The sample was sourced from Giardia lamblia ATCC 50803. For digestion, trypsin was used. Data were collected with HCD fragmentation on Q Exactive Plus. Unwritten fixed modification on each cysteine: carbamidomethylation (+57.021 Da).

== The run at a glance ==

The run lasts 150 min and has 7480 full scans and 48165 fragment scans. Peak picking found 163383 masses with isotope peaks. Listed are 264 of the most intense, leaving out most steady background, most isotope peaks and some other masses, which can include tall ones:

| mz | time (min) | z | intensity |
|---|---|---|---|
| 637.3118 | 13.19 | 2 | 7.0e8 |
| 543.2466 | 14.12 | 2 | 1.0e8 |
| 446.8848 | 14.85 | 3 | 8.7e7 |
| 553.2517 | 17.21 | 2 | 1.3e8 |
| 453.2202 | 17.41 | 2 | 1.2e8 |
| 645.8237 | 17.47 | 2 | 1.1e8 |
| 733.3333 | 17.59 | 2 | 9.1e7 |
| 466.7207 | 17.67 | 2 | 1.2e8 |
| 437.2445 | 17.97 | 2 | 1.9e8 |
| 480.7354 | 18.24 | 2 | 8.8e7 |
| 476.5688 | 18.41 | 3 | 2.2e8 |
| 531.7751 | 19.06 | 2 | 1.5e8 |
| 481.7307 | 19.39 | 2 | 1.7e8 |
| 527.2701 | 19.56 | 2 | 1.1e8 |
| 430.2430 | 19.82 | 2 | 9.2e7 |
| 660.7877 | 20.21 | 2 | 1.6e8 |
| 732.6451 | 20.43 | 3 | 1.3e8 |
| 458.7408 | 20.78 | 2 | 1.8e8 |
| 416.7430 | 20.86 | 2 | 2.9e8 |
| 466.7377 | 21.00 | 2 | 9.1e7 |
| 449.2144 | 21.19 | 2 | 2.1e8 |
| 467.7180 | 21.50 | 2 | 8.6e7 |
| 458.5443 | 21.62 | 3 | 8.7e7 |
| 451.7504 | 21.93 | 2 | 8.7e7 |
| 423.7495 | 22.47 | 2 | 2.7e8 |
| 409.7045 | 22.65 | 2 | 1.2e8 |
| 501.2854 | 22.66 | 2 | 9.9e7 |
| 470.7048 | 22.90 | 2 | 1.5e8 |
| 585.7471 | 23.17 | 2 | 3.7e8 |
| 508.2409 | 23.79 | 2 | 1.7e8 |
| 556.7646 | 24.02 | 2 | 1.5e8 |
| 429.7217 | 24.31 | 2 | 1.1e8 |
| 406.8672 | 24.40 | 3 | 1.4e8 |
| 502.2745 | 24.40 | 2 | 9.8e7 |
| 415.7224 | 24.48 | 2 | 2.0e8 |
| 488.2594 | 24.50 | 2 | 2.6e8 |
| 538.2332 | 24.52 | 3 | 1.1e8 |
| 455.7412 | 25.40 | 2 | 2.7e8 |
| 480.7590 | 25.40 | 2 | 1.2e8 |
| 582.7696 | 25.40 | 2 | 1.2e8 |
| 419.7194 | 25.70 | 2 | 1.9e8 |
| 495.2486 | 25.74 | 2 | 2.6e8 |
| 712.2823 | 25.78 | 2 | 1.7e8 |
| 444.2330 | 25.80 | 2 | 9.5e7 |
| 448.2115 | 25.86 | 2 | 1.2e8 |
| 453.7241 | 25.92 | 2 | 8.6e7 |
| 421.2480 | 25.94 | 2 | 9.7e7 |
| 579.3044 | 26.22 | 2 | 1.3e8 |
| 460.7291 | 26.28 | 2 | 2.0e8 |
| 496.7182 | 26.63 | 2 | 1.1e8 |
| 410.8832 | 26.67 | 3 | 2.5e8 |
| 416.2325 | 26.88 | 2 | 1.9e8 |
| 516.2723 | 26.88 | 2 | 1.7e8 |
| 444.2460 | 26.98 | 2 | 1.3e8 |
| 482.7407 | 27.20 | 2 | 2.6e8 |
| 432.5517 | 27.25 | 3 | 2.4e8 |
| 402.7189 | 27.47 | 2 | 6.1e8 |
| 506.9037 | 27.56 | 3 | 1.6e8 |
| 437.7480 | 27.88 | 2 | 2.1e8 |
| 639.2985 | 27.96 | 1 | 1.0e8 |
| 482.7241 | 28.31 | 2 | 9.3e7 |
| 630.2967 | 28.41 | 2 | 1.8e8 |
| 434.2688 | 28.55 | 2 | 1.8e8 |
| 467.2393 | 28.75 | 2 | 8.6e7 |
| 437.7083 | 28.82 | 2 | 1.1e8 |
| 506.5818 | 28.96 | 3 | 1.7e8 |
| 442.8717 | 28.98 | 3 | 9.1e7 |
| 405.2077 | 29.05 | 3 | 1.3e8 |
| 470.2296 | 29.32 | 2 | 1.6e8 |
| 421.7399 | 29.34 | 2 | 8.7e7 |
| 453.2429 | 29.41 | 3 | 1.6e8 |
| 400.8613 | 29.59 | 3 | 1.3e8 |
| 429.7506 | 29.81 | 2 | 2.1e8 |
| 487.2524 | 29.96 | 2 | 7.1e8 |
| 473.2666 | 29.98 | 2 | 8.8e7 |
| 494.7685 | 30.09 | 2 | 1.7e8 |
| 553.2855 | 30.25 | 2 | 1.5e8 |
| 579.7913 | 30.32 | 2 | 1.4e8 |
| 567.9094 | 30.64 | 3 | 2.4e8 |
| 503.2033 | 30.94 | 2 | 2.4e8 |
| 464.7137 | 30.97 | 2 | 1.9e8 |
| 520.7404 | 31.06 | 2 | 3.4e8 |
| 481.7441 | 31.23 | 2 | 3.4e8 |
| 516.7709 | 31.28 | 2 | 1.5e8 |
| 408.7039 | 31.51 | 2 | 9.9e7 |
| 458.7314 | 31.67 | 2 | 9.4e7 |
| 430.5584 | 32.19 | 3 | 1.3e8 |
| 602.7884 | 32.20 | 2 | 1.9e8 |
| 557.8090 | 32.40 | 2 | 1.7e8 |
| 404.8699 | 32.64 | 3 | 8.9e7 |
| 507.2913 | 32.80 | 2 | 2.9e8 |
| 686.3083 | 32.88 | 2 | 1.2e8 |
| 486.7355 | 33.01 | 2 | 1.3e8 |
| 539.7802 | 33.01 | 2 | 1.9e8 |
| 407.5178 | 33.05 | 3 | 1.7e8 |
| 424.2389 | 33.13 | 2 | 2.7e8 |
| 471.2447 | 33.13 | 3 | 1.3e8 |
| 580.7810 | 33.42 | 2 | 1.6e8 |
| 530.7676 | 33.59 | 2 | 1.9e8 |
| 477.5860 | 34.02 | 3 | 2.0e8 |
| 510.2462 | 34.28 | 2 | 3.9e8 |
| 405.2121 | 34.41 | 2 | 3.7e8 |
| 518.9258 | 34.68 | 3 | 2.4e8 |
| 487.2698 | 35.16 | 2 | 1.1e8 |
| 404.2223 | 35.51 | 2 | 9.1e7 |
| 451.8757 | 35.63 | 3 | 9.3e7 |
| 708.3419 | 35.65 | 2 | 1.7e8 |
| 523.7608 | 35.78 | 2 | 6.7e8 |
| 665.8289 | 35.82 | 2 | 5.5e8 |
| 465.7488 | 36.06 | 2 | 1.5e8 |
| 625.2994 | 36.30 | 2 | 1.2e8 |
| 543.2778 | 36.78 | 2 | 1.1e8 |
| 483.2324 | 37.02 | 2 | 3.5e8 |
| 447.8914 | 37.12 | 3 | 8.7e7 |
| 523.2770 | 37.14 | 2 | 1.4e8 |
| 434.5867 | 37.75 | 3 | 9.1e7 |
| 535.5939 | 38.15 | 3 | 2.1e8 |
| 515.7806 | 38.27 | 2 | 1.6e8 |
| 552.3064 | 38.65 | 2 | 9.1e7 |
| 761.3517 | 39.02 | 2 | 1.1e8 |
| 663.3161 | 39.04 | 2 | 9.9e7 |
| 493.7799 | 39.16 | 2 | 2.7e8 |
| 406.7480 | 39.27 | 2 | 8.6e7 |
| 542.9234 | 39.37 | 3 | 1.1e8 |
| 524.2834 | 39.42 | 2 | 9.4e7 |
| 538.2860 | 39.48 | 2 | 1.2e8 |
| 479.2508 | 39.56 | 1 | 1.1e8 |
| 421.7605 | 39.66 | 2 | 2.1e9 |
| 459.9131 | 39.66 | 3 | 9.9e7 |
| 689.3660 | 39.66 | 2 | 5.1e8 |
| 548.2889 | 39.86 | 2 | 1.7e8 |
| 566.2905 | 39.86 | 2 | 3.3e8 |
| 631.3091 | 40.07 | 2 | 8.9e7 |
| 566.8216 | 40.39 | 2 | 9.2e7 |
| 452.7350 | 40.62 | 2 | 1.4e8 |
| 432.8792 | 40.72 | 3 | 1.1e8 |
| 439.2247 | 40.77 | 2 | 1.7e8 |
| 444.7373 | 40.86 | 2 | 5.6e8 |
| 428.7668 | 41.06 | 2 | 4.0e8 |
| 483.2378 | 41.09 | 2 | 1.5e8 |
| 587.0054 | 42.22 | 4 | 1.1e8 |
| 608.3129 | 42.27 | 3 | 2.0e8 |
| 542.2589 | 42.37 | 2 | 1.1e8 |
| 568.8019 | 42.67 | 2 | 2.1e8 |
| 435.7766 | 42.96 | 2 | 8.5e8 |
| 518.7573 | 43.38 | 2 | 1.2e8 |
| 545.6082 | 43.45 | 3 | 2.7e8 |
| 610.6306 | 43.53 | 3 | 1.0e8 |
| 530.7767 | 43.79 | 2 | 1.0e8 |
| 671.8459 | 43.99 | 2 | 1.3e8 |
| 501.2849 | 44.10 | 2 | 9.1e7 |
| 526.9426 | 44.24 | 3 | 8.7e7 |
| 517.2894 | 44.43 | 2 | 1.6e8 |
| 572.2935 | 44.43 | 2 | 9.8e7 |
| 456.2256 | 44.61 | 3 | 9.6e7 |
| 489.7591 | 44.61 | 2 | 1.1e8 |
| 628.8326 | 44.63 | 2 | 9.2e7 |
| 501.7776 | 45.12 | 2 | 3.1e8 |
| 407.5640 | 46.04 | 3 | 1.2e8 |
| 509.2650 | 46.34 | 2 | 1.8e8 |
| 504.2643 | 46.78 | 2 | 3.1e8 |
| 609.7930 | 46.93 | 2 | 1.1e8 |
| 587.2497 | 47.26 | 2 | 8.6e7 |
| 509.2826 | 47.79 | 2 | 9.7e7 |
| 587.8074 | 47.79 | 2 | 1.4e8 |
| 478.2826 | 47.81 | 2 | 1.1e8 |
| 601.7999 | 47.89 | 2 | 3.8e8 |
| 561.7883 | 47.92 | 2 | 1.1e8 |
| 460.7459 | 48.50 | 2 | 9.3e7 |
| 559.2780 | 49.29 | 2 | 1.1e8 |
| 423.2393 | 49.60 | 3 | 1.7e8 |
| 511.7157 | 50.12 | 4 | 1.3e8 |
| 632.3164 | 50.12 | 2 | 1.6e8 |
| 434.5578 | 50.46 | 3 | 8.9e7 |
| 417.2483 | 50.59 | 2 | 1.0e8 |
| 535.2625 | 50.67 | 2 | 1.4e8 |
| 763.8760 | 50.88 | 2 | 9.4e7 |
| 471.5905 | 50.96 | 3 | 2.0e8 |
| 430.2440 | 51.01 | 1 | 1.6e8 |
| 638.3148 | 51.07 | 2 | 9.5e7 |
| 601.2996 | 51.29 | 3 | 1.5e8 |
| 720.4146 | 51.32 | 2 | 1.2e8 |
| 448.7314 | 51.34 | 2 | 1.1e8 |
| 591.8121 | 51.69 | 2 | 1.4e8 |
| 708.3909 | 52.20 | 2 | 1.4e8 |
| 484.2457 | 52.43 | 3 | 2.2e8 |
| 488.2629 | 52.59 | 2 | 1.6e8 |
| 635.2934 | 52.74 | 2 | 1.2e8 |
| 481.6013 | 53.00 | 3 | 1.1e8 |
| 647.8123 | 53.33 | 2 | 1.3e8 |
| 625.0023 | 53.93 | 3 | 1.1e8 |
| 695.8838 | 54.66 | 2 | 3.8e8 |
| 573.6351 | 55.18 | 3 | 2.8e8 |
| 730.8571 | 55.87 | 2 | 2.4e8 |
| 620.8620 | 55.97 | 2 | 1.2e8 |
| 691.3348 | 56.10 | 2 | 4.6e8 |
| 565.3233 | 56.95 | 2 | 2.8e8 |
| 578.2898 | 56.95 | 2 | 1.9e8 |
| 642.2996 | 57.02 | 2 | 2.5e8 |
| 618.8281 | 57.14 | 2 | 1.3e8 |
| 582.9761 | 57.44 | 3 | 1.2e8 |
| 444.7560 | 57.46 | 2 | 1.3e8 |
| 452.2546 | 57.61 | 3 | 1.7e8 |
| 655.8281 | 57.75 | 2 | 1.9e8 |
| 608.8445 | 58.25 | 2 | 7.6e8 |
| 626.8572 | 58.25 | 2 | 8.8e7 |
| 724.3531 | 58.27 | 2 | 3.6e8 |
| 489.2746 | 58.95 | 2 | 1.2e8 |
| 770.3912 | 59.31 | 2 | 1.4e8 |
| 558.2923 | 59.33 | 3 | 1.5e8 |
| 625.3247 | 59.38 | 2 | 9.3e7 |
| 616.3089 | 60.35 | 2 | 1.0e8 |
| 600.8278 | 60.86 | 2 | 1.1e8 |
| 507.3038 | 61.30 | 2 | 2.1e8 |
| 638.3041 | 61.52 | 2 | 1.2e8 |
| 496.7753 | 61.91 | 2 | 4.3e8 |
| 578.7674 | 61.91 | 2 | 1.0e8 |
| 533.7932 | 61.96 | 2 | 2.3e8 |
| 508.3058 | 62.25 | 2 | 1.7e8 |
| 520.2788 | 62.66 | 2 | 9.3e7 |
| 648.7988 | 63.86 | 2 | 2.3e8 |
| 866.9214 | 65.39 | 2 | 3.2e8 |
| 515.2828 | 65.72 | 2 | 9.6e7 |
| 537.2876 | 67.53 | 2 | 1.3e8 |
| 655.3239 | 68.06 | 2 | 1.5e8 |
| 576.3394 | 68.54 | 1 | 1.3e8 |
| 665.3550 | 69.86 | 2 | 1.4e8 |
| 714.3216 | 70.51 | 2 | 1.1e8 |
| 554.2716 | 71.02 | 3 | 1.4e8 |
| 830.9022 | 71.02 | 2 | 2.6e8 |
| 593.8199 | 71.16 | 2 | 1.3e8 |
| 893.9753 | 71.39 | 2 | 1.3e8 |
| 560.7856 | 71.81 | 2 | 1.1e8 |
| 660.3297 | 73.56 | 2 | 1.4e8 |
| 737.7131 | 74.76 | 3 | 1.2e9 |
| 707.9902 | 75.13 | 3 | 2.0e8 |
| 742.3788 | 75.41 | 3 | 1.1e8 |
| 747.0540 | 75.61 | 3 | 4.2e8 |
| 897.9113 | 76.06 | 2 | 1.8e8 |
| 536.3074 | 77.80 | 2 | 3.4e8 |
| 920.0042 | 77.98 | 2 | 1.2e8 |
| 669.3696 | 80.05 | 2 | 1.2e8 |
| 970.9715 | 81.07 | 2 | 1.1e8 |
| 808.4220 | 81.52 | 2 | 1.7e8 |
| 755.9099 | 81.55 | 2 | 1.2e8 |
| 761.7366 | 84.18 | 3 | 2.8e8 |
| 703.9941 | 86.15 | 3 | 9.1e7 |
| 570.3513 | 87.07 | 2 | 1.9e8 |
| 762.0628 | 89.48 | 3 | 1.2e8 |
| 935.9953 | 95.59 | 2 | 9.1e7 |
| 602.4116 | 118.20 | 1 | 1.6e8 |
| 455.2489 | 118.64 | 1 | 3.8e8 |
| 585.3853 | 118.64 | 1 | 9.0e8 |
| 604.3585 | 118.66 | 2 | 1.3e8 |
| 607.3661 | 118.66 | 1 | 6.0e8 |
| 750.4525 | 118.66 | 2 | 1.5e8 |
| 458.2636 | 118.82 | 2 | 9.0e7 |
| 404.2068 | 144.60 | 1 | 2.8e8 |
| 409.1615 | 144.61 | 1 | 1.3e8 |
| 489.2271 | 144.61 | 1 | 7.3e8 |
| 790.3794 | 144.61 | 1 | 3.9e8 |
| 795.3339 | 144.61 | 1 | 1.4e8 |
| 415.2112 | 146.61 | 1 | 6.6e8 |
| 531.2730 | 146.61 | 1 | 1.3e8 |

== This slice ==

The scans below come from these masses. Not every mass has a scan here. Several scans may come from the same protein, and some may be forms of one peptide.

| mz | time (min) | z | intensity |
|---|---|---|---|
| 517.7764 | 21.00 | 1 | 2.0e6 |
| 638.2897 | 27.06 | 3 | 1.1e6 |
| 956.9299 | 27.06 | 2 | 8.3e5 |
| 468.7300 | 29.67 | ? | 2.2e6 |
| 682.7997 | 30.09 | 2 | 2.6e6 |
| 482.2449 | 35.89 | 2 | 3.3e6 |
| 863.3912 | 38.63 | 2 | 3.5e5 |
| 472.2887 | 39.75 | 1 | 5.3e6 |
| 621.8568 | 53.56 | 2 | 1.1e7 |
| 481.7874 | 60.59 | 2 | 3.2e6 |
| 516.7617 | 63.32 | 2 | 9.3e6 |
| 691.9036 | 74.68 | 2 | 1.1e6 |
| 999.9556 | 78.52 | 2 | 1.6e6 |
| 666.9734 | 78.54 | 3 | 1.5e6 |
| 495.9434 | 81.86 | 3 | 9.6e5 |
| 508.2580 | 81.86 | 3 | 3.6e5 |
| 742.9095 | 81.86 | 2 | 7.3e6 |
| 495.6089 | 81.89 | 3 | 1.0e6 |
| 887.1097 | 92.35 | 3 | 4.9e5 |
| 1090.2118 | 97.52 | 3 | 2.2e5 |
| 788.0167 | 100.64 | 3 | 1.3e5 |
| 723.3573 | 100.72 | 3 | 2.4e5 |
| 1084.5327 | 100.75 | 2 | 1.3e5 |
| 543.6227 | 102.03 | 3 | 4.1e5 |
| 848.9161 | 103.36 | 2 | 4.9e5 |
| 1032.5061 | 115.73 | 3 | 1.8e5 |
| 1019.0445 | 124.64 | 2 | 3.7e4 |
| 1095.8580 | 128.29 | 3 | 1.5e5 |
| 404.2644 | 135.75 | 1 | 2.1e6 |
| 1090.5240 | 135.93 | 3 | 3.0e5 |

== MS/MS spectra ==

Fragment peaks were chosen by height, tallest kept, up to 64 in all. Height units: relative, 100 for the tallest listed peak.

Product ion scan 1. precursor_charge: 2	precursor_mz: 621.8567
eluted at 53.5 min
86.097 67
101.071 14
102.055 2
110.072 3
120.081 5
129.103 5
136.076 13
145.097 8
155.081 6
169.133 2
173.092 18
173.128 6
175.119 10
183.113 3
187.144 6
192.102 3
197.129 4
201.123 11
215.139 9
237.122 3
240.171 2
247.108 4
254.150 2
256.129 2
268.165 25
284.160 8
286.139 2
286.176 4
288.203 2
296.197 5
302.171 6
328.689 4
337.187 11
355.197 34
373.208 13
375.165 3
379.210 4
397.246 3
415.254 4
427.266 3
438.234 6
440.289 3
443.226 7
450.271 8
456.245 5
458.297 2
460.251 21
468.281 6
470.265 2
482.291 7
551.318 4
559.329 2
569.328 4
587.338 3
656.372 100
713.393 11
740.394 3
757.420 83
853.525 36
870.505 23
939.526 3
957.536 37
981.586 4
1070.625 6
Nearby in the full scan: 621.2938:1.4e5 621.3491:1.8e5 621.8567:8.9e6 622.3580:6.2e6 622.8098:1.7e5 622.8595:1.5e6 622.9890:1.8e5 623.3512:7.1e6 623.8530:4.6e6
What each peak is: 175.119 y1 +R, 460.251 y4 +PTS, 656.372 y6 +PV, 328.689 y6^2, 757.420 y7 +T, 379.210 y7^2, 870.505 y8 +I, 957.536 y9 +S, 1070.625 y10 +L, 173.092 b2 +AT, 286.176 b3 +L, 373.208 b4 +S, 587.338 b6 +IT, 443.226 y4-NH3, 740.394 y7-NH3, 939.526 y9-H2O, 470.265 y9-H2O^2, 155.081 b2-H2O, 268.165 b3-H2O, 355.197 b4-H2O, 468.281 b5-H2O, 569.328 b6-H2O, 145.097 a2, 169.133 internal-PV-CO, 173.128 internal-LS-CO, 183.113 internal-LS-H2O, 187.144 internal-TL-CO, 197.129 internal-PV, 201.123 internal-LS, 215.139 internal-TL, 284.160 internal-TLS-H2O, 286.139 internal-PTS, 302.171 internal-TLS, 415.254 internal-TLSI, 86.097 imm L/I
Leading candidate: ATLSITPVPTSR (near certain, 99%)
Protein: Alcohol dehydrogenase 3 (GL50803_003861, E2RU89)

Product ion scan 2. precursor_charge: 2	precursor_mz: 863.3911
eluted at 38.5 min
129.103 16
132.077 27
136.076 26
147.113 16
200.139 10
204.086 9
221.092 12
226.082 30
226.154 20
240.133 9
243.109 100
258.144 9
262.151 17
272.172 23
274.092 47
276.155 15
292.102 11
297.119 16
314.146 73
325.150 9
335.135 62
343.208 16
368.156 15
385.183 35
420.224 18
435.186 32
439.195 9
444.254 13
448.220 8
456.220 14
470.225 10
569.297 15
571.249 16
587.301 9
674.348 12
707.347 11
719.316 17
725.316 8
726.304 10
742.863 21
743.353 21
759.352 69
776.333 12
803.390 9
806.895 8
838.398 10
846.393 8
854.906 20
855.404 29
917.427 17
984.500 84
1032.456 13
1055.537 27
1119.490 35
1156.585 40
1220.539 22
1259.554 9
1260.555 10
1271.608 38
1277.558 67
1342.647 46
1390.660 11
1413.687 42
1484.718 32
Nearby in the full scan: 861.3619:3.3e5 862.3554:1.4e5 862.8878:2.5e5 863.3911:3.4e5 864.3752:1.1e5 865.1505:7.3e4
What each peak is: 272.172 y2 +PR, 343.208 y3 +A, 444.254 y4 +T, 674.348 y6 +TE, 803.390 y7 +E, 917.427 y8 +N, 1032.456 y9 +D, 1119.490 y10 +S, 1220.539 y11 +T, 1277.558 y12 +G, 221.092 b2 +YG, 335.135 b3 +N, 448.220 b4 +L, 1259.554 y12-H2O, 420.224 a4, 136.076 imm Y, 1260.555 y12-H2O iso1
Leading candidate: YGNLGTSDNETETAPR at M+1 (near certain, 99%)
Protein: ATP-dependent RNA helicase (GL50803_0016887, A8BG90)

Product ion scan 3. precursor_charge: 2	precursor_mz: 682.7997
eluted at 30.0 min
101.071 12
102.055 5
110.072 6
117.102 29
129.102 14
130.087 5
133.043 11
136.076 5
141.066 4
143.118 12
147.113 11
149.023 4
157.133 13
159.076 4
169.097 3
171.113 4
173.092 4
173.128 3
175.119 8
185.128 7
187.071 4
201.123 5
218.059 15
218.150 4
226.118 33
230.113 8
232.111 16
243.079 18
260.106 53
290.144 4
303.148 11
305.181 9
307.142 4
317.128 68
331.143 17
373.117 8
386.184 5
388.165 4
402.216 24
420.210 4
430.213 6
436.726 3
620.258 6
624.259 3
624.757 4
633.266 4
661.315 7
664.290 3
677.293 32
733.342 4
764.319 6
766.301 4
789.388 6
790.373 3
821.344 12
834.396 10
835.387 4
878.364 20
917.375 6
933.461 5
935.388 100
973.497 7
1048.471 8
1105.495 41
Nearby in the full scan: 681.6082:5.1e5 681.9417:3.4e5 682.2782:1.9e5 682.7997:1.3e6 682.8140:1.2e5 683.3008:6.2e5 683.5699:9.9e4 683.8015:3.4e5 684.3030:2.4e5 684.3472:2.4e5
What each peak is: 147.113 y1 +K, 218.150 y2 +A, 305.181 y3 +S, 420.210 y4 +D, 677.293 y6 +PC, 764.319 y7 +S, 821.344 y8 +G, 878.364 y9 +G, 935.388 y10 +G, 1048.471 y11 +I, 1105.495 y12 +G, 633.266 y13^2 +C, 260.106 b2 +VC, 317.128 b3 +G, 430.213 b4 +I, 129.102 y1-H2O, 130.087 y1-NH3, 201.123 y2-NH3, 917.375 y10-H2O, 624.259 y13-H2O^2, 624.757 y13-NH3^2, 232.111 a2, 402.216 a4, 141.066 internal-SA-H2O, 143.118 internal-GI-CO, 159.076 internal-SA, 171.113 internal-GI, 218.059 internal-CG, 331.143 internal-CGI, 373.117 internal-PCD, 388.165 internal-CGIG, 133.043 imm C(cam)
Leading candidate: VCGIGGGSPCDSAK (near certain, 99%)
Protein: Alcohol dehydrogenase 3 (GL50803_003861, E2RU89)

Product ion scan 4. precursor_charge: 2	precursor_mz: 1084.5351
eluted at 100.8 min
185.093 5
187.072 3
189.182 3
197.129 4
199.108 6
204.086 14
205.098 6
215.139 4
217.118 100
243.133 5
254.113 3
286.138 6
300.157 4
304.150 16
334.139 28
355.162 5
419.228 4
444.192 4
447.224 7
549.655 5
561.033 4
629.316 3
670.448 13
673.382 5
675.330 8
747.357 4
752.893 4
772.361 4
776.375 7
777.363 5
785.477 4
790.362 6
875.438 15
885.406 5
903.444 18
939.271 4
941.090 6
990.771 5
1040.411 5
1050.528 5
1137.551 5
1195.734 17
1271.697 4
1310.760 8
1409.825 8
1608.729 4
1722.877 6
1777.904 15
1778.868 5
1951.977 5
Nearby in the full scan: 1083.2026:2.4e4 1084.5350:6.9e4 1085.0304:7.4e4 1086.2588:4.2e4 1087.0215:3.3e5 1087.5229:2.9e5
What each peak is: 217.118 y2 +PT, 304.150 y3 +S, 205.098 b2 +FG, 334.139 b3 +E, 447.224 b4 +I, 675.330 b6 +LD, 790.362 b7 +D, 903.444 b8 +L, 1777.904 b16, 199.108 y2-H2O, 286.138 y3-H2O, 772.361 b7-H2O, 419.228 a4, 185.093 internal-PS, 187.072 internal-GE, 215.139 internal-EI-CO, 243.133 internal-EI, 300.157 internal-GEI, 444.192 internal-PSCV
Leading candidate: FGEILDDLKPSCVGFVSSPT (near certain, 99%)
Protein: Alcohol dehydrogenase 3 (GL50803_003861, E2RU89)

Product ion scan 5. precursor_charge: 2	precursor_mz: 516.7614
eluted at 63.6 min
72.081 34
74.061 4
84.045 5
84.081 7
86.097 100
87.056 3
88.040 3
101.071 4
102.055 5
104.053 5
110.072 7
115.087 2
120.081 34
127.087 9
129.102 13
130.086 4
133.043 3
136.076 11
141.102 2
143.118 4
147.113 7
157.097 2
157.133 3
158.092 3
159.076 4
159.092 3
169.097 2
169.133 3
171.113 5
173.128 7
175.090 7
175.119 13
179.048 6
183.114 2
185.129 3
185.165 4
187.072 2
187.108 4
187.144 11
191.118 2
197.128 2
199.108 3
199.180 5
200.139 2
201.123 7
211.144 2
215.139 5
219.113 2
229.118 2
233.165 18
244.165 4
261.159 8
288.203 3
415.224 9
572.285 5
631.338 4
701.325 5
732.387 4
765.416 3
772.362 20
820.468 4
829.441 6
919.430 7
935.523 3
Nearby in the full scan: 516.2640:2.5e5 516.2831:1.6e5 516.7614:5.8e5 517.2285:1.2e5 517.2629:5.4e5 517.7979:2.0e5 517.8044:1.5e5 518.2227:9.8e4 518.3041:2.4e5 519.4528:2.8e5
What each peak is: 175.119 y1 +R, 572.285 y4 +SFY, 701.325 y5 +E, 772.362 y6 +A, 919.430 y7 +F, 261.159 b2 +IF, 158.092 y1-NH3, 233.165 a2, 191.118 internal-FA-CO, 219.113 internal-FA, 84.045 imm E-H2O, 86.097 imm L/I, 102.055 imm E, 120.081 imm F, 136.076 imm Y
Leading candidate: IFAESFYR (near certain, 99%)
Protein: Alcohol dehydrogenase 3 (GL50803_003861, E2RU89)

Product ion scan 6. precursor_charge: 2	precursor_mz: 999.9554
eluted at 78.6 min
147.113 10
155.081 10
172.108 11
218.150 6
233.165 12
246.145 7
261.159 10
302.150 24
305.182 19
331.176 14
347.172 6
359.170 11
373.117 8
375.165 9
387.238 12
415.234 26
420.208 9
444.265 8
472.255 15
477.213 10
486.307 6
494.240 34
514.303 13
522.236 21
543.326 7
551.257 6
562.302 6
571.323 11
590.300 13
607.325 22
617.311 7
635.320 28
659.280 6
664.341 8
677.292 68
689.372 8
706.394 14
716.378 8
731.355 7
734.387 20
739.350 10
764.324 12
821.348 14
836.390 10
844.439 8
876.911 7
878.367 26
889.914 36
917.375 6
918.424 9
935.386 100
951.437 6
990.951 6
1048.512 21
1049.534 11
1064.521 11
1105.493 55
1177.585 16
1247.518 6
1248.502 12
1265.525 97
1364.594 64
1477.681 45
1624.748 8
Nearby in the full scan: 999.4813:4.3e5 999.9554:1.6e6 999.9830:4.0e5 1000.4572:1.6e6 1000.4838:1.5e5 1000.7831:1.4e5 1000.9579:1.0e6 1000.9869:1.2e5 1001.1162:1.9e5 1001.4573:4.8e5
Against scan 3, the neutral mass is about 634.31 Da heavier. Shared peaks include scan 3's y3, y4, y6, y7, y8, y9, y10 and y12. Shifted by that mass: scan 3's b3 to 951.437 (b9 here), b4 to 1064.521 (b10 here).
What each peak is: 147.113 y1 +K, 218.150 y2 +A, 305.182 y3 +S, 420.208 y4 +D, 677.292 y6 +PC, 764.324 y7 +S, 821.348 y8 +G, 878.367 y9 +G, 935.386 y10 +G, 1105.493 y12 +GI, 1265.525 y13 +C, 1364.594 y14 +V, 1477.681 y15 +L, 1624.748 y16 +F, 889.914 y18^2 +PG, 918.424 y19^2 +G, 375.165 b4, 522.236 b5 +F, 635.320 b6 +L, 734.387 b7 +V, 951.437 b9 +CG, 1064.521 b10 +I, 659.280 y6-H2O, 917.375 y10-H2O, 1247.518 y13-H2O, 1248.502 y13-NH3, 617.311 b6-H2O, 716.378 b7-H2O, 347.172 a4, 494.240 a5, 607.325 a6, 706.394 a7, 990.951 p-H2O^2, 155.081 internal-GP, 233.165 internal-FL-CO, 261.159 internal-FL, 302.150 internal-PGF, 359.170 internal-GPGF, 373.117 internal-PCD, 415.234 internal-PGFL, 514.303 internal-PGFLV
Leading candidate: YGPGFLVCGIGGGSPCDSAK (near certain, 99%)
Protein: Alcohol dehydrogenase 3 (GL50803_003861, E2RU89)

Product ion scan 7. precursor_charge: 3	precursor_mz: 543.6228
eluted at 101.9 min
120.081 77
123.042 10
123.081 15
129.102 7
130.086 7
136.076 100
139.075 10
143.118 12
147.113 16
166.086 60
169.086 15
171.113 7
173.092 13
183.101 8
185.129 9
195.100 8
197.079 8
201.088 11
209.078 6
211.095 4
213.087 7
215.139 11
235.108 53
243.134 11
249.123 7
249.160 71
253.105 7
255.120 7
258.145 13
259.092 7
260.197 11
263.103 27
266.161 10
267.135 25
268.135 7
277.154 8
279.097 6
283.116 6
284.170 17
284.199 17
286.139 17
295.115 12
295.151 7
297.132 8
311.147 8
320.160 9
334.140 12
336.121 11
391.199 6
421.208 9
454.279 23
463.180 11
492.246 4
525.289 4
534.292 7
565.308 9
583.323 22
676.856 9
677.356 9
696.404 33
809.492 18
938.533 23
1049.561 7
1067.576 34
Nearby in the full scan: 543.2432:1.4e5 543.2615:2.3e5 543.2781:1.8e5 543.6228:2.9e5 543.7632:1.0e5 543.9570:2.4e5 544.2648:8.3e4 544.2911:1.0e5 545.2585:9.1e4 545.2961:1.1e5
What each peak is: 147.113 y1 +K, 284.170 y2 +H, 454.279 y4 +GL, 583.323 y5 +E, 696.404 y6 +L, 809.492 y7 +L, 938.533 y8 +E, 1067.576 y9 +E, 534.292 y9^2, 676.856 y12^2 +DGI, 277.154 b2 +LY, 129.102 y1-H2O, 130.086 y1-NH3, 266.161 y2-H2O, 565.308 y5-H2O, 1049.561 y9-H2O, 525.289 y9-H2O^2, 249.160 a2, 286.139 internal-DGI, 336.121 internal-YDG, 136.076 imm Y, 677.356 y12^2 iso1
Leading candidate: LYDGIEELLEGLHK (near certain, 99%)
Protein: Phosphoglycolate phosphatase (GL50803_0014841, A8BXV6)

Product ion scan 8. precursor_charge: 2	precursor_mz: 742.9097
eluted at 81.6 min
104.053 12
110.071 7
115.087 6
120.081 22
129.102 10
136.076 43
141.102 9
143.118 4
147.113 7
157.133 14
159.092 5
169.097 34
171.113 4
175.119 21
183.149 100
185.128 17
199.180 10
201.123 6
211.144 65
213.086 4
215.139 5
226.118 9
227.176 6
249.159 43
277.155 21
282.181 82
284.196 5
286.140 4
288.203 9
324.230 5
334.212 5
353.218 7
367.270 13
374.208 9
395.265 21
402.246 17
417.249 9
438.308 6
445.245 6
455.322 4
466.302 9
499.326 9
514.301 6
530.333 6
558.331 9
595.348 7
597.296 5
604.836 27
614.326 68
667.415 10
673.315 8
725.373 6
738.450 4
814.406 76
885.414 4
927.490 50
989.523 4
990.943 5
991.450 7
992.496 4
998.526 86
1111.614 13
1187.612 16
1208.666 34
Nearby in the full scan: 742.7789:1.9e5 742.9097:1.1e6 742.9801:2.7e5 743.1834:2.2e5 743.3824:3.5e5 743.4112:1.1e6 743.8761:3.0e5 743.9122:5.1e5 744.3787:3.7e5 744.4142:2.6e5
What each peak is: 175.119 y1 +R, 288.203 y2 +L, 402.246 y3 +N, 614.326 y5 +PD, 814.406 y7 +AE, 927.490 y8 +L, 998.526 y9 +A, 1111.614 y10 +I, 1208.666 y11 +P, 604.836 y11^2, 277.155 b2 +YL, 374.208 b3 +P, 558.331 b5 +IA, 597.296 y5-NH3, 249.159 a2, 530.333 a5, 157.133 internal-IA-CO, 183.149 internal-LP-CO, 185.128 internal-IA, 211.144 internal-LP, 213.086 internal-PD, 282.181 internal-PIA, 324.230 internal-LPI, 395.265 internal-LPIA, 466.302 internal-PIALA, 595.348 internal-PIALAE, 136.076 imm Y
Leading candidate: YLPIALAEPDNLR (near certain, 99%)
Protein: Alcohol dehydrogenase 3 (GL50803_003861, E2RU89)

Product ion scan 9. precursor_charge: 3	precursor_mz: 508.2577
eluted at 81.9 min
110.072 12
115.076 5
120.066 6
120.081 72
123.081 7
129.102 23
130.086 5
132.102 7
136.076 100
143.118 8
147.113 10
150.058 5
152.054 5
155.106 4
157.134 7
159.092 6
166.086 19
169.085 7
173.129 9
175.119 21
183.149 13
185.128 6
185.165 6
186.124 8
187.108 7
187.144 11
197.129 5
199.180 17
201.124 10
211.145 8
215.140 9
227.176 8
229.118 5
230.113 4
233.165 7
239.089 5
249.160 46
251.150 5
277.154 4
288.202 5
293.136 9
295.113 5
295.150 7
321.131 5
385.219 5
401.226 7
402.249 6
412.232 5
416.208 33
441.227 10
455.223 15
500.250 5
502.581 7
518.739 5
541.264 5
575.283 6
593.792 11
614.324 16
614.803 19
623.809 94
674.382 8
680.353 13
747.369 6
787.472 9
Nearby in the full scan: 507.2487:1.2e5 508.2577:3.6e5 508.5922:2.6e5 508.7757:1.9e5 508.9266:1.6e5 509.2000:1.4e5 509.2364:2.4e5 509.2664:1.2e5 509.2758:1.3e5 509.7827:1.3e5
Compared with scan 8, this peptide measures about 37.95 Da heavier. Shared peaks include that scan's b2, y1, y2, y3 and y5. Shifted by that mass, divided by the ion's charge: scan 8's y11^2 to 623.809.
What each peak is: 175.119 y1 +R, 288.202 y2 +L, 402.249 y3 +N, 614.324 y5 +PD, 518.739 y9^2, 575.283 y10^2 +I, 623.809 y11^2 +P, 416.208 y11^3, 680.353 y12^2 +L, 277.154 b2 +YL, 385.219 y3-NH3, 500.250 y4-NH3, 614.803 y11-H2O^2, 249.160 a2, 502.581 p-NH3^3, 157.134 internal-IA-CO, 183.149 internal-LP-CO, 185.128 internal-IA, 211.145 internal-LP, 136.076 imm Y
Leading candidate: YLPIALAEPDNLR plus a calcium ion in place of two protons (+37.947 Da), site not determined (very likely, 90%)
Protein: Alcohol dehydrogenase 3 (GL50803_003861, E2RU89)

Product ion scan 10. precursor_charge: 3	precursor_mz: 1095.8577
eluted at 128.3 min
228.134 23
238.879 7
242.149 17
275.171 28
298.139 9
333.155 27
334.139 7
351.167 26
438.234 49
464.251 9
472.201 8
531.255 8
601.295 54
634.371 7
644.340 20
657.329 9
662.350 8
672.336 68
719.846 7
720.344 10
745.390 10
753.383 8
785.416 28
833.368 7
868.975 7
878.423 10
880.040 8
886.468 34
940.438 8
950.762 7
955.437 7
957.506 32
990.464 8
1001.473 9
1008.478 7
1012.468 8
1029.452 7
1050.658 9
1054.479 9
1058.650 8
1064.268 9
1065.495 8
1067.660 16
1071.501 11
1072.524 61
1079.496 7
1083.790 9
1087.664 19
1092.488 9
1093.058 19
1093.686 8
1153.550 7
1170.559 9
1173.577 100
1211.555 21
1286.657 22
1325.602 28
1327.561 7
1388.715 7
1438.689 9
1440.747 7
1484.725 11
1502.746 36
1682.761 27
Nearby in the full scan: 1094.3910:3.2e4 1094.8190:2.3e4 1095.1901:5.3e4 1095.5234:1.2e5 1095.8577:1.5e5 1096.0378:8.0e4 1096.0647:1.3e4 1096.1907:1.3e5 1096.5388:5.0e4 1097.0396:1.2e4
What each peak is: 275.171 y3 +GAK, 438.234 y4 +Y, 601.295 y5 +Y, 672.336 y6 +A, 785.416 y7 +L, 886.468 y8 +T, 957.506 y9 +A, 1072.524 y10 +D, 1173.577 y11 +T, 1286.657 y12 +L, 1502.746 y14 +DT, 662.350 b7, 878.423 b9 +TD, 1211.555 b12 +EGF, 1325.602 b13 +N, 1438.689 b14 +L, 1682.761 b16 +ED, 1484.725 y14-H2O, 531.255 b6-H2O, 644.340 b7-H2O, 745.390 b8-H2O, 228.134 internal-NL, 334.139 internal-EGF, 472.201 internal-NLED
Leading candidate: VGFSGTLTDEGFNLEDVDTLTDATLAYYGAK at M+2 (near certain, 99%)
Protein: Alcohol dehydrogenase 3 (GL50803_003861, E2RU89)

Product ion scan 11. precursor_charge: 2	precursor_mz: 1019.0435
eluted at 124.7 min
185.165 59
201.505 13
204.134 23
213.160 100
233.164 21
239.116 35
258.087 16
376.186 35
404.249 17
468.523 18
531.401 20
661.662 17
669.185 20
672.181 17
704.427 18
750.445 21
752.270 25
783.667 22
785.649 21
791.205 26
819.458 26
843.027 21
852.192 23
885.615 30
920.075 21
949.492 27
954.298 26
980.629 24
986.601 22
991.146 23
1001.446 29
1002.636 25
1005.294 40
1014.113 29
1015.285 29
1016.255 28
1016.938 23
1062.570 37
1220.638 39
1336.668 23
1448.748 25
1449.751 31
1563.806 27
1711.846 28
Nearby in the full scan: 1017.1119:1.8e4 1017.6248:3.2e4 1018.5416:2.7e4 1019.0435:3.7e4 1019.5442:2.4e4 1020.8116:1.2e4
What each peak is: 204.134 y2 +GK, 404.249 y4 +SI, 949.492 y9, 1062.570 y10 +L, 1220.638 y12 +GT, 1448.748 y14 +LD, 213.160 b2 +LV, 185.165 a2, 376.186 internal-IFD, 1449.751 y14 iso1
Leading candidate: LVIFDLDGTLSDTLESIGK at M+1 (very likely, 90%)
Protein: Phosphoglycolate phosphatase (GL50803_0014841, A8BXV6)

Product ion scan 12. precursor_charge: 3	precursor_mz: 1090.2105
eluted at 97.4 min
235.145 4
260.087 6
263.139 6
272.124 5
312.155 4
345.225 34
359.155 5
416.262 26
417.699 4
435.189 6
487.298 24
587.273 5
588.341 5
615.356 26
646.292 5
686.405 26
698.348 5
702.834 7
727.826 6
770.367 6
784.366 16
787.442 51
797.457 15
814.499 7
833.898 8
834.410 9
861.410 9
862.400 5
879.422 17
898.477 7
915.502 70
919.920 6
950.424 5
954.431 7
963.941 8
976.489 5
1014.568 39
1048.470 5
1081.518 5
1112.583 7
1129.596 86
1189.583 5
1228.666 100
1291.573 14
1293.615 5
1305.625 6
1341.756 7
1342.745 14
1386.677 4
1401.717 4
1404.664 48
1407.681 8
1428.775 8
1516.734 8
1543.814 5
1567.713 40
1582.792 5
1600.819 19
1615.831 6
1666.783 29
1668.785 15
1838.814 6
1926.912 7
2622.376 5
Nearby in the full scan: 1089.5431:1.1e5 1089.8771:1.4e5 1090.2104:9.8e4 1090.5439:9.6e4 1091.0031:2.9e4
What each peak is: 345.225 y3 +GLR, 416.262 y4 +A, 487.298 y5 +A, 615.356 y6 +Q, 686.405 y7 +A, 787.442 y8 +T, 915.502 y9 +Q, 1014.568 y10 +V, 1129.596 y11 +D, 1228.666 y12 +V, 1341.756 y13 +I, 1428.775 y14 +S, 1543.814 y15 +D, 1600.819 y16 +G, 879.422 b8, 976.489 b9 +P, 1291.573 b12 +EDA, 646.292 b12^2, 1404.664 b13 +I, 702.834 b13^2, 1567.713 b14 +Y, 784.366 b14^2, 1666.783 b15 +V, 833.898 b15^2, 862.400 b16^2 +G, 1838.814 b17 +D, 919.920 b17^2, 898.477 y9-NH3, 1112.583 y11-NH3, 1582.792 y16-H2O, 861.410 b8-H2O, 954.431 b18-H2O^2, 235.145 internal-YV-CO, 260.087 internal-GDS, 263.139 internal-YV, 272.124 internal-VGD, 359.155 internal-VGDS, 435.189 internal-YVGD
Leading candidate: VLEDEGVHPEDAIYVGDSIVDVQTAQAAGLR at M+2 (near certain, 99%)
Protein: Phosphoglycolate phosphatase (GL50803_0014841, A8BXV6)

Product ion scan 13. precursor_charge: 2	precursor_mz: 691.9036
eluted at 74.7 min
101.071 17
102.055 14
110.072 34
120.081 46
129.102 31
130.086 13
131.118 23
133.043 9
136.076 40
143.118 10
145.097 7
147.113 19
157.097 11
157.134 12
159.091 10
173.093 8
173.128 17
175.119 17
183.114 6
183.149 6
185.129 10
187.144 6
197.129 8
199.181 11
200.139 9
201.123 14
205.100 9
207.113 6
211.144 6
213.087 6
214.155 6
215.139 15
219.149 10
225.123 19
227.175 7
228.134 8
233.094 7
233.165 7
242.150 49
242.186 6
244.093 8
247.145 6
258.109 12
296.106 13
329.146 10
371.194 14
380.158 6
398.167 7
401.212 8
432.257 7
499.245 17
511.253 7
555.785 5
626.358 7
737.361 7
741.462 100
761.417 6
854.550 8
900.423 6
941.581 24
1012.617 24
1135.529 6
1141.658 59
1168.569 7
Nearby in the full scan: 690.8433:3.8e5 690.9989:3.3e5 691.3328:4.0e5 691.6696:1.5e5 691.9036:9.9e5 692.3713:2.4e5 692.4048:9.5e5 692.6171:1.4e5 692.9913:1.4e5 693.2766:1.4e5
What each peak is: 175.119 y1 +R, 432.257 y4 +LSG, 741.462 y7 +PVI, 854.550 y8 +I, 941.581 y9 +S, 1012.617 y10 +A, 1141.658 y11 +E, 242.150 b2 +IQ, 371.194 b3 +E, 626.358 y12-H2O^2, 225.123 b2-NH3, 511.253 b5-H2O, 214.155 a2, 329.146 internal-QEA, 101.071 imm Q, 102.055 imm E
Leading candidate: IQEASIPVILSGR (near certain, 99%)
Protein: ATP-dependent RNA helicase (GL50803_0016887, A8BG90)

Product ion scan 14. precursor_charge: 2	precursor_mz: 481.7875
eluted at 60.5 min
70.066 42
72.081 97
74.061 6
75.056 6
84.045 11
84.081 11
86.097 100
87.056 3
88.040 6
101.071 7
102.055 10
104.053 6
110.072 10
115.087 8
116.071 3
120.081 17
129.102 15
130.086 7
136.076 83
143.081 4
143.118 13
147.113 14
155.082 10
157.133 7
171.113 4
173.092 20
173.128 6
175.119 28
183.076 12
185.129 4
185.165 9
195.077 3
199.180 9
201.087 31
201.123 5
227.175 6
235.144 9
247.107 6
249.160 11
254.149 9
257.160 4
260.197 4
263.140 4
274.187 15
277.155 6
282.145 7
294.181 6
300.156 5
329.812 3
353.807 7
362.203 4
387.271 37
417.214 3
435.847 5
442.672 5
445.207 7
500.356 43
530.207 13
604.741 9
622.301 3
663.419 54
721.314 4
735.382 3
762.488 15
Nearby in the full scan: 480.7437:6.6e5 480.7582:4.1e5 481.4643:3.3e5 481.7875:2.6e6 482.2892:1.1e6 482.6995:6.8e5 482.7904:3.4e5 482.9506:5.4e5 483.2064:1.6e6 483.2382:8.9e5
What each peak is: 175.119 y1 +R, 274.187 y2 +V, 387.271 y3 +I, 500.356 y4 +L, 663.419 y5 +Y, 762.488 y6 +V, 201.087 b2 +EA, 300.156 b3 +V, 257.160 y2-NH3, 183.076 b2-H2O, 282.145 b3-H2O, 445.207 b4-H2O, 102.055 a1, 173.092 a2, 143.118 internal-AV-CO, 171.113 internal-AV, 199.180 internal-LI-CO, 227.175 internal-LI, 235.144 internal-VY-CO, 249.160 internal-YL-CO, 263.140 internal-VY, 277.155 internal-YL, 72.081 imm V, 84.045 imm E-H2O, 86.097 imm L/I, 136.076 imm Y
Leading candidate: EAVYLIVR (near certain, 99%)
Protein: Alcohol dehydrogenase 3 (GL50803_003861, E2RU89)

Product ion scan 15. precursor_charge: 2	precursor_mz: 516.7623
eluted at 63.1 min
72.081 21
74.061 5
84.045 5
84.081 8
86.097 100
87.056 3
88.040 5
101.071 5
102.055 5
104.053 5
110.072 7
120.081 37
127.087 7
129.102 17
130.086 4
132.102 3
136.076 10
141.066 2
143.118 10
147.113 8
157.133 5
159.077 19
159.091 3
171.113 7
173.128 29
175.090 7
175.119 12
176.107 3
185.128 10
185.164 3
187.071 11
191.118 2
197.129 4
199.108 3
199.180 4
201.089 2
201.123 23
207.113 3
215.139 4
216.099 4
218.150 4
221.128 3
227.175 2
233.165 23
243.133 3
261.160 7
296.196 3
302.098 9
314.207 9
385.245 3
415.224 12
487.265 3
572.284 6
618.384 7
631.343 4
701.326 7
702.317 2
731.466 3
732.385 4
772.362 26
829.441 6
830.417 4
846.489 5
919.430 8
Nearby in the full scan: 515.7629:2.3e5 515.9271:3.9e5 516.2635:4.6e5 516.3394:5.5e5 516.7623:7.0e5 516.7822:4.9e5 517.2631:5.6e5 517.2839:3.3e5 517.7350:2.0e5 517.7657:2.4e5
Same precursor as scan 5. Recurring here: that scan's b2, y1, y4, y5, y6 and y7.
What each peak is: 175.119 y1 +R, 572.284 y4 +SFY, 701.326 y5 +E, 772.362 y6 +A, 919.430 y7 +F, 261.160 b2 +IF, 233.165 a2, 201.089 internal-AE, 84.045 imm E-H2O, 86.097 imm L/I, 102.055 imm E, 120.081 imm F, 136.076 imm Y
Leading candidate: IFAESFYR (near certain, 98%)
Protein: Alcohol dehydrogenase 3 (GL50803_003861, E2RU89)

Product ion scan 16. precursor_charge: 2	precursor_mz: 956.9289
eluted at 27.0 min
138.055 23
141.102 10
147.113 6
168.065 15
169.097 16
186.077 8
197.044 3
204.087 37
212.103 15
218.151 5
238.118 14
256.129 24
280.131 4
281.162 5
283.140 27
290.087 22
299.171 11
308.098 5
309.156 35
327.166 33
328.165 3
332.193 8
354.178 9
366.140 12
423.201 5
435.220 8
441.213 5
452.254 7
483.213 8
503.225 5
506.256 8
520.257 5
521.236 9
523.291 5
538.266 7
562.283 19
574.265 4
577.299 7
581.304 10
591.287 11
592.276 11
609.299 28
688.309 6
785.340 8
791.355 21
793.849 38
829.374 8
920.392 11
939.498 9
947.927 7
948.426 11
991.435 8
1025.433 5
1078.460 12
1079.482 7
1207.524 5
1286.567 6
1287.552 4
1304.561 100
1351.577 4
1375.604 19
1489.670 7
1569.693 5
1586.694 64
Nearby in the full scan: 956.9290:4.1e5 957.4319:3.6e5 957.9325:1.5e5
What each peak is: 147.113 y1 +K, 218.151 y2 +A, 332.193 y3 +N, 562.283 y5 +TE, 791.355 y8 +GGD, 920.392 y9 +E, 991.435 y10 +A, 1078.460 y11 +S, 1304.561 y13 +PE, 1375.604 y14 +A, 688.309 y14^2, 1586.694 y16 +PN, 793.849 y16^2, 829.374 y17^2 +A, 169.097 b2 +PA, 256.129 b3 +S, 327.166 b4 +A, 538.266 b6 +PN, 609.299 b7 +A, 1351.577 b15, 785.340 y16-NH3^2, 238.118 b3-H2O, 309.156 b4-H2O, 520.257 b6-H2O, 521.236 b6-NH3, 591.287 b7-H2O, 592.276 b7-NH3, 141.102 a2, 299.171 a4, 581.304 a7, 947.927 p-H2O^2, 948.426 p-NH3^2, 212.103 internal-PN, 283.140 internal-APN, 354.178 internal-APNA
Leading candidate: PASAPNAPESAEGGDTENAK (near certain, 99%)
Protein: ATP-dependent RNA helicase (GL50803_0016887, A8BG90)

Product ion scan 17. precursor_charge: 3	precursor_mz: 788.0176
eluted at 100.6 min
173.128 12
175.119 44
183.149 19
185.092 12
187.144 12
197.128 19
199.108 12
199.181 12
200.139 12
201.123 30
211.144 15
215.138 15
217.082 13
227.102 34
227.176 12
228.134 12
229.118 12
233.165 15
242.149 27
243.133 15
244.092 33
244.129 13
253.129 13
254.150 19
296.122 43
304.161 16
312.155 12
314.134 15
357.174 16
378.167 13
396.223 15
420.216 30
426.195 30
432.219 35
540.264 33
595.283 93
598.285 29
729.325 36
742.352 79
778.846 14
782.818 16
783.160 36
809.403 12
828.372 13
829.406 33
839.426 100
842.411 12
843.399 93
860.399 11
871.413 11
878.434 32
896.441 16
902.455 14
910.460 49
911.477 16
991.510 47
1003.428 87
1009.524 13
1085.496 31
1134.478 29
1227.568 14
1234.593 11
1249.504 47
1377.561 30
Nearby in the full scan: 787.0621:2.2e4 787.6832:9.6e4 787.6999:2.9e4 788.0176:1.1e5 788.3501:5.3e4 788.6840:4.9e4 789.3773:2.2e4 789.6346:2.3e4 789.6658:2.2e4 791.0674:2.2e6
What each peak is: 175.119 y1 +R, 304.161 y2 +E, 432.219 y3 +Q, 595.283 y4 +Y, 742.352 y5 +F, 843.399 y6 +T, 1003.428 y7 +C, 1134.478 y8 +M, 1249.504 y9 +D, 1377.561 y10 +Q, 396.223 b5, 1227.568 b12, 244.129 internal-GVS, 254.150 internal-PGV, 357.174 internal-LQD, 598.285 internal-PGVSEQ
Leading candidate: AAPGVSEQMLQDMCTFYQER at M+1 (near certain, 99%)
Protein: Phosphoglycolate phosphatase (GL50803_0014841, A8BXV6)

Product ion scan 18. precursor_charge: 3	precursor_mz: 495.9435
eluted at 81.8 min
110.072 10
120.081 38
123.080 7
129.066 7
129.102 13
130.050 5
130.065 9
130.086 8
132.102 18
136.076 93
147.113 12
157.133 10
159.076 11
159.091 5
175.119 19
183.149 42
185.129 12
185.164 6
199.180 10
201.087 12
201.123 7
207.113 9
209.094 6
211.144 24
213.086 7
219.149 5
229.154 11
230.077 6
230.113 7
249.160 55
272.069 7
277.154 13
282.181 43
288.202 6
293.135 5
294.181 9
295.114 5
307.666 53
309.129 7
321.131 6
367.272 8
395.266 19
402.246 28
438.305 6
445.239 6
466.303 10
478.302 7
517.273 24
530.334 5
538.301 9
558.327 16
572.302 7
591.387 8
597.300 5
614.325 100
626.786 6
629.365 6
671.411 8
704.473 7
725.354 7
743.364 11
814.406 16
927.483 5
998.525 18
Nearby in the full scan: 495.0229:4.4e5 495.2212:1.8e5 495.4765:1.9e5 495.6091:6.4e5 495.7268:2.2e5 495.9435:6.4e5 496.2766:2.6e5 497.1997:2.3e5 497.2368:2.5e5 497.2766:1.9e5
What each peak is: 175.119 y1 +R, 288.202 y2 +L, 402.246 y3 +N, 517.273 y4 +D, 614.325 y5 +P, 307.666 y5^2, 743.364 y6 +E, 814.406 y7 +A, 927.483 y8 +L, 998.525 y9 +A, 277.154 b2 +YL, 558.327 b5 +PIA, 671.411 b6 +L, 597.300 y5-NH3, 725.354 y6-H2O, 249.160 a2, 530.334 a5, 157.133 internal-IA-CO, 183.149 internal-LP-CO, 185.129 internal-IA, 201.087 internal-AE, 211.144 internal-LP, 213.086 internal-PD, 230.077 internal-DN, 282.181 internal-PIA, 395.266 internal-LPIA, 466.303 internal-PIALA, 136.076 imm Y
Leading candidate: YLPIALAEPDNLR at M+1 (near certain, 99%)
Protein: Alcohol dehydrogenase 3 (GL50803_003861, E2RU89)

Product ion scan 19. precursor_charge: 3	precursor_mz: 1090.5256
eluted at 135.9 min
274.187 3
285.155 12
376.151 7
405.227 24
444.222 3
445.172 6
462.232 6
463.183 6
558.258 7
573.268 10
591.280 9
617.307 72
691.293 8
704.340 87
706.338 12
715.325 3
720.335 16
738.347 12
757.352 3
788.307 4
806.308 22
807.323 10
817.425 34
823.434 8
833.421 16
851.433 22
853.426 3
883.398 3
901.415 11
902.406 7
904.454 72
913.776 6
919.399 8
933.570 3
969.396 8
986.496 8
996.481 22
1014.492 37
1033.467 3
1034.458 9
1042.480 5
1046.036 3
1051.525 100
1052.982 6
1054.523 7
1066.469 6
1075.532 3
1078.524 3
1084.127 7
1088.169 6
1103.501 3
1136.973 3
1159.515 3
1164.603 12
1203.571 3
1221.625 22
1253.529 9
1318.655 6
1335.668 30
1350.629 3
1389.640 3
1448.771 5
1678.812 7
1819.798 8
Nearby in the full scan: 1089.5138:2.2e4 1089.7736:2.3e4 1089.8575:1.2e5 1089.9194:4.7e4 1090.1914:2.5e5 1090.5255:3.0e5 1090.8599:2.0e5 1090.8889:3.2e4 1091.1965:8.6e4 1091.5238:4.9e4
What each peak is: 274.187 y2 +VR, 405.227 y3 +M, 617.307 y5 +PD, 704.340 y6 +S, 817.425 y7 +L, 904.454 y8 +S, 1051.525 y9 +F, 1164.603 y10 +L, 1221.625 y11 +G, 1335.668 y12 +N, 1448.771 y13 +I, 1678.812 y15 +DD, 462.232 b5, 591.280 b6 +E, 738.347 b7 +F, 851.433 b8 +L, 1014.492 b9 +Y, 1389.640 b12 +PDY, 1819.798 b16, 1318.655 y12-NH3, 444.222 b5-H2O, 573.268 b6-H2O, 720.335 b7-H2O, 833.421 b8-H2O, 996.481 b9-H2O, 823.434 a8, 986.496 a9, 285.155 internal-ING, 376.151 internal-YPD, 463.183 internal-PDYS, 691.293 internal-PDYSID
Leading candidate: SGIGFEFLYPDYSIDDINGLFSLSPDMVR at M+2 (near certain, 99%)
Protein: Alcohol dehydrogenase 3 (GL50803_003861, E2RU89)

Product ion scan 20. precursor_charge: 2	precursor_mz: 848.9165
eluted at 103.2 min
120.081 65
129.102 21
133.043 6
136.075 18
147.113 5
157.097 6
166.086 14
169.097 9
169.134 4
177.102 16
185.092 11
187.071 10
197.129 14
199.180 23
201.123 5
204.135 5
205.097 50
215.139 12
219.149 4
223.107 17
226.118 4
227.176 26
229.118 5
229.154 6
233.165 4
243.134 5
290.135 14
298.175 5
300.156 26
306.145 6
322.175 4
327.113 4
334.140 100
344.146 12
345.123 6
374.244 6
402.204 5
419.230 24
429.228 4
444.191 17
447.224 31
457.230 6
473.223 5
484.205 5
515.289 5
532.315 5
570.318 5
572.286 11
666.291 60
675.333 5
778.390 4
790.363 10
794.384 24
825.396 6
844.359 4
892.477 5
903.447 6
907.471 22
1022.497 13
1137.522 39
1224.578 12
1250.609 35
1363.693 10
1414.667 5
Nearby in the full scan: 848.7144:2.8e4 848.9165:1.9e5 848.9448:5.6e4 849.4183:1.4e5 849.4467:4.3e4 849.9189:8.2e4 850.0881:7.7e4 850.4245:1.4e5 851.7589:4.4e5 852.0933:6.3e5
Relative to scan 4, this peptide measures about 471.24 Da lighter. Shared peaks include scan 4's b2, b3, b4, b6, b7 and b8.
What each peak is: 166.086 y1 +F, 223.107 y2 +G, 322.175 y3 +V, 666.291 y6 +PSC, 794.384 y7 +K, 907.471 y8 +L, 1022.497 y9 +D, 1137.522 y10 +D, 1250.609 y11 +L, 1363.693 y12 +I, 205.097 b2 +FG, 334.140 b3 +E, 447.224 b4 +I, 675.333 b6 +LD, 790.363 b7 +D, 903.447 b8 +L, 177.102 a2, 306.145 a3, 419.230 a4, 129.102 internal-VG-CO, 157.097 internal-VG, 185.092 internal-PS, 187.071 internal-GE, 199.180 internal-IL-CO, 201.123 internal-LD-CO, 215.139 internal-EI-CO, 227.176 internal-IL, 229.118 internal-LD, 243.134 internal-EI, 300.156 internal-GEI, 327.113 internal-PSC-H2O, 344.146 internal-LDD, 345.123 internal-PSC, 444.191 internal-PSCV, 457.230 internal-ILDD, 120.081 imm F, 133.043 imm C(cam)
Leading candidate: FGEILDDLKPSCVGF (near certain, 99%)
Protein: Alcohol dehydrogenase 3 (GL50803_003861, E2RU89)

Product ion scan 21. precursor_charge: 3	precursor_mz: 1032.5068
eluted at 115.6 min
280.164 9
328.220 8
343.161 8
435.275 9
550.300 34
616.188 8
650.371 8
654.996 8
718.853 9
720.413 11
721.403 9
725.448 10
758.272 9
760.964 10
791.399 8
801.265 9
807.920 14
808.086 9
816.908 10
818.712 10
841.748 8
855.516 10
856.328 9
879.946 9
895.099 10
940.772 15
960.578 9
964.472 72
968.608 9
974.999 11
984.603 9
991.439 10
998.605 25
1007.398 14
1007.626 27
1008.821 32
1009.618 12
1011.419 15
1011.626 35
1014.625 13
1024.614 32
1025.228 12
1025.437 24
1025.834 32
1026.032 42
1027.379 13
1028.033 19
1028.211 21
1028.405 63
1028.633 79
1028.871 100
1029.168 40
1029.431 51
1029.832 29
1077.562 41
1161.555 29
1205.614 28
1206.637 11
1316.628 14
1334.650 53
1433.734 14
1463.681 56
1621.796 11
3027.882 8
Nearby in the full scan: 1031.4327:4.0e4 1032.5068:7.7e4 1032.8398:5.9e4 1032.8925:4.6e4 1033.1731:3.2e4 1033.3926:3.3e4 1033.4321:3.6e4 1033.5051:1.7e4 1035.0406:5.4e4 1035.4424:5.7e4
What each peak is: 435.275 y3 +LFR, 550.300 y4 +D, 720.413 y6 +AV, 964.472 y8 +DE, 1077.562 y9 +I, 1205.614 y10 +Q, 1334.650 y11 +E, 1433.734 y12 +V, 1316.628 y23^2, 991.439 b8, 1161.555 b10 +GI, 1463.681 b13 +STN, 807.920 y14-NH3^2
Leading candidate: GIEYLHYN(+0.98)GISTNPTVEQIDEAVDLFR at M+1 (very likely, 90%)
Protein: Alcohol dehydrogenase 3 (GL50803_003861, E2RU89)

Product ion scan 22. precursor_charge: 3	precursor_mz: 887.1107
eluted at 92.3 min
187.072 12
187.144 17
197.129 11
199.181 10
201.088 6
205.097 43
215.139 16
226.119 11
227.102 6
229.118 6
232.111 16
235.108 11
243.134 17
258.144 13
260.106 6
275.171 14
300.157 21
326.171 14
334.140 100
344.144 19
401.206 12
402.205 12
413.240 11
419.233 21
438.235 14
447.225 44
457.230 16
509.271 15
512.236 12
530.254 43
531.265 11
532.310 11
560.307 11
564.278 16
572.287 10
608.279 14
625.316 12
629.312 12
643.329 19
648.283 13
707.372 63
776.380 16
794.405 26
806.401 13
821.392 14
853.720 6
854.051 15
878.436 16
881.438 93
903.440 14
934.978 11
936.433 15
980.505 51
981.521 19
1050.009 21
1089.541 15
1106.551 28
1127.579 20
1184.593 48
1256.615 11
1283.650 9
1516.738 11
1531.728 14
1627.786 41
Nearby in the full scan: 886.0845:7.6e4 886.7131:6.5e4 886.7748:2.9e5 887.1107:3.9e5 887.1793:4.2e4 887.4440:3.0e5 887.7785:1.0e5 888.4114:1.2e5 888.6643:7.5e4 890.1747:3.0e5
What each peak is: 275.171 y2 +QK, 438.235 y3 +Y, 509.271 y4 +A, 707.372 y6 +PT, 794.405 y7 +S, 881.438 y8 +S, 980.505 y9 +V, 1127.579 y10 +F, 1184.593 y11 +G, 1283.650 y12 +V, 1627.786 y15 +PSC, 878.436 y16^2 +K, 934.978 y17^2 +L, 1050.009 y19^2 +DD, 1106.551 y20^2 +L, 205.097 b2 +FG, 334.140 b3 +E, 447.225 b4 +I, 560.307 b5 +L, 903.440 b8 +DDL, 1256.615 b23^2, 258.144 y2-NH3, 532.310 a5, 187.072 internal-GE, 215.139 internal-EI-CO, 229.118 internal-LD, 232.111 internal-CV-CO, 235.108 internal-AY, 243.134 internal-EI, 260.106 internal-CV, 300.157 internal-GEI, 344.144 internal-LDD, 413.240 internal-GEIL, 457.230 internal-ILDD, 648.283 internal-PSCVGF
Leading candidate: FGEILDDLKPSCVGFVSSPTAYQK at M+1 (near certain, 99%)
Protein: Alcohol dehydrogenase 3 (GL50803_003861, E2RU89)

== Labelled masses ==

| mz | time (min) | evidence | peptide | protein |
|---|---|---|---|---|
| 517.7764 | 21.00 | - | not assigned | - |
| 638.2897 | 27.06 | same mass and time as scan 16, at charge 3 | PASAPNAPESAEGGDTENAK | ATP-dependent RNA helicase (A8BG90) |
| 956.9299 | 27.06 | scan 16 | PASAPNAPESAEGGDTENAK | ATP-dependent RNA helicase (A8BG90) |
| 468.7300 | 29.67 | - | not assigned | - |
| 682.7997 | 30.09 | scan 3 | VCGIGGGSPCDSAK | Alcohol dehydrogenase 3 (E2RU89) |
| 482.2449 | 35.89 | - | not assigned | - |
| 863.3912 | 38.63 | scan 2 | YGNLGTSDNETETAPR at M+1 | ATP-dependent RNA helicase (A8BG90) |
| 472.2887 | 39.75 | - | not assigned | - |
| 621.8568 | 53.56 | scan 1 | ATLSITPVPTSR | Alcohol dehydrogenase 3 (E2RU89) |
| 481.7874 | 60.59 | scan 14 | EAVYLIVR | Alcohol dehydrogenase 3 (E2RU89) |
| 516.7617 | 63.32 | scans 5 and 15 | IFAESFYR | Alcohol dehydrogenase 3 (E2RU89) |
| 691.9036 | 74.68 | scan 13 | IQEASIPVILSGR | ATP-dependent RNA helicase (A8BG90) |
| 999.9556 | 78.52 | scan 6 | YGPGFLVCGIGGGSPCDSAK | Alcohol dehydrogenase 3 (E2RU89) |
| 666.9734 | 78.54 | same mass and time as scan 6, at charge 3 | YGPGFLVCGIGGGSPCDSAK | Alcohol dehydrogenase 3 (E2RU89) |
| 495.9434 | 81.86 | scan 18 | YLPIALAEPDNLR at M+1 | Alcohol dehydrogenase 3 (E2RU89) |
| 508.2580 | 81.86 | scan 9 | YLPIALAEPDNLR, carrying a calcium ion in place of two protons (+37.947 Da) at an undetermined site | Alcohol dehydrogenase 3 (E2RU89) |
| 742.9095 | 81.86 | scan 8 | YLPIALAEPDNLR | Alcohol dehydrogenase 3 (E2RU89) |
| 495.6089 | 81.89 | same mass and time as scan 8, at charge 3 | YLPIALAEPDNLR | Alcohol dehydrogenase 3 (E2RU89) |
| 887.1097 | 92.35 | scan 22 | FGEILDDLKPSCVGFVSSPTAYQK at M+1 | Alcohol dehydrogenase 3 (E2RU89) |
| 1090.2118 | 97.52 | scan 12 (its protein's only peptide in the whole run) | VLEDEGVHPEDAIYVGDSIVDVQTAQAAGLR at M+2 | Phosphoglycolate phosphatase (A8BXV6) (rests on one peptide) |
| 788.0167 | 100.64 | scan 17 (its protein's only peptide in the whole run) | AAPGVSEQMLQDMCTFYQER at M+1 | Phosphoglycolate phosphatase (A8BXV6) (rests on one peptide) |
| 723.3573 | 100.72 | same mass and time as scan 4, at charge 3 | FGEILDDLKPSCVGFVSSPT | Alcohol dehydrogenase 3 (E2RU89) |
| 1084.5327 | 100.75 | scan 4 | FGEILDDLKPSCVGFVSSPT | Alcohol dehydrogenase 3 (E2RU89) |
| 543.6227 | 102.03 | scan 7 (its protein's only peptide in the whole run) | LYDGIEELLEGLHK | Phosphoglycolate phosphatase (A8BXV6) (rests on one peptide) |
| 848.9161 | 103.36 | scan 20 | FGEILDDLKPSCVGF | Alcohol dehydrogenase 3 (E2RU89) |
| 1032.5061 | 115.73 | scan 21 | GIEYLHYN(+0.98)GISTNPTVEQIDEAVDLFR at M+1 | Alcohol dehydrogenase 3 (E2RU89) |
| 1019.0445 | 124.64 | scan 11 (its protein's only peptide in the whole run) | LVIFDLDGTLSDTLESIGK at M+1 | Phosphoglycolate phosphatase (A8BXV6) (rests on one peptide) |
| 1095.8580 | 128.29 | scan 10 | VGFSGTLTDEGFNLEDVDTLTDATLAYYGAK at M+2 | Alcohol dehydrogenase 3 (E2RU89) |
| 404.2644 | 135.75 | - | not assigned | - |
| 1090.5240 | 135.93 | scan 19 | SGIGFEFLYPDYSIDDINGLFSLSPDMVR at M+2 | Alcohol dehydrogenase 3 (E2RU89) |

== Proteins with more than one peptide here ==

- Scans 1, 3, 4, 5, 6, 8, 9, 10, 14, 15, 18, 19, 20, 21 and 22: 12 peptides of Alcohol dehydrogenase 3 (GL50803_003861, E2RU89). These scans cover residues 34-57, 72-98, 101-120, 180-208, 237-257, 352-394 and 400-407 of its 408 residues.
- Scans 2, 13 and 16: 3 peptides of ATP-dependent RNA helicase (GL50803_0016887, A8BG90). These scans cover residues 2-21, 55-67 and 523-538 of its 547 residues.
- Scans 7, 11, 12 and 17: 4 peptides of Phosphoglycolate phosphatase (GL50803_0014841, A8BXV6). These scans cover residues 10-28, 62-81, 91-104 and 160-190 of its 230 residues.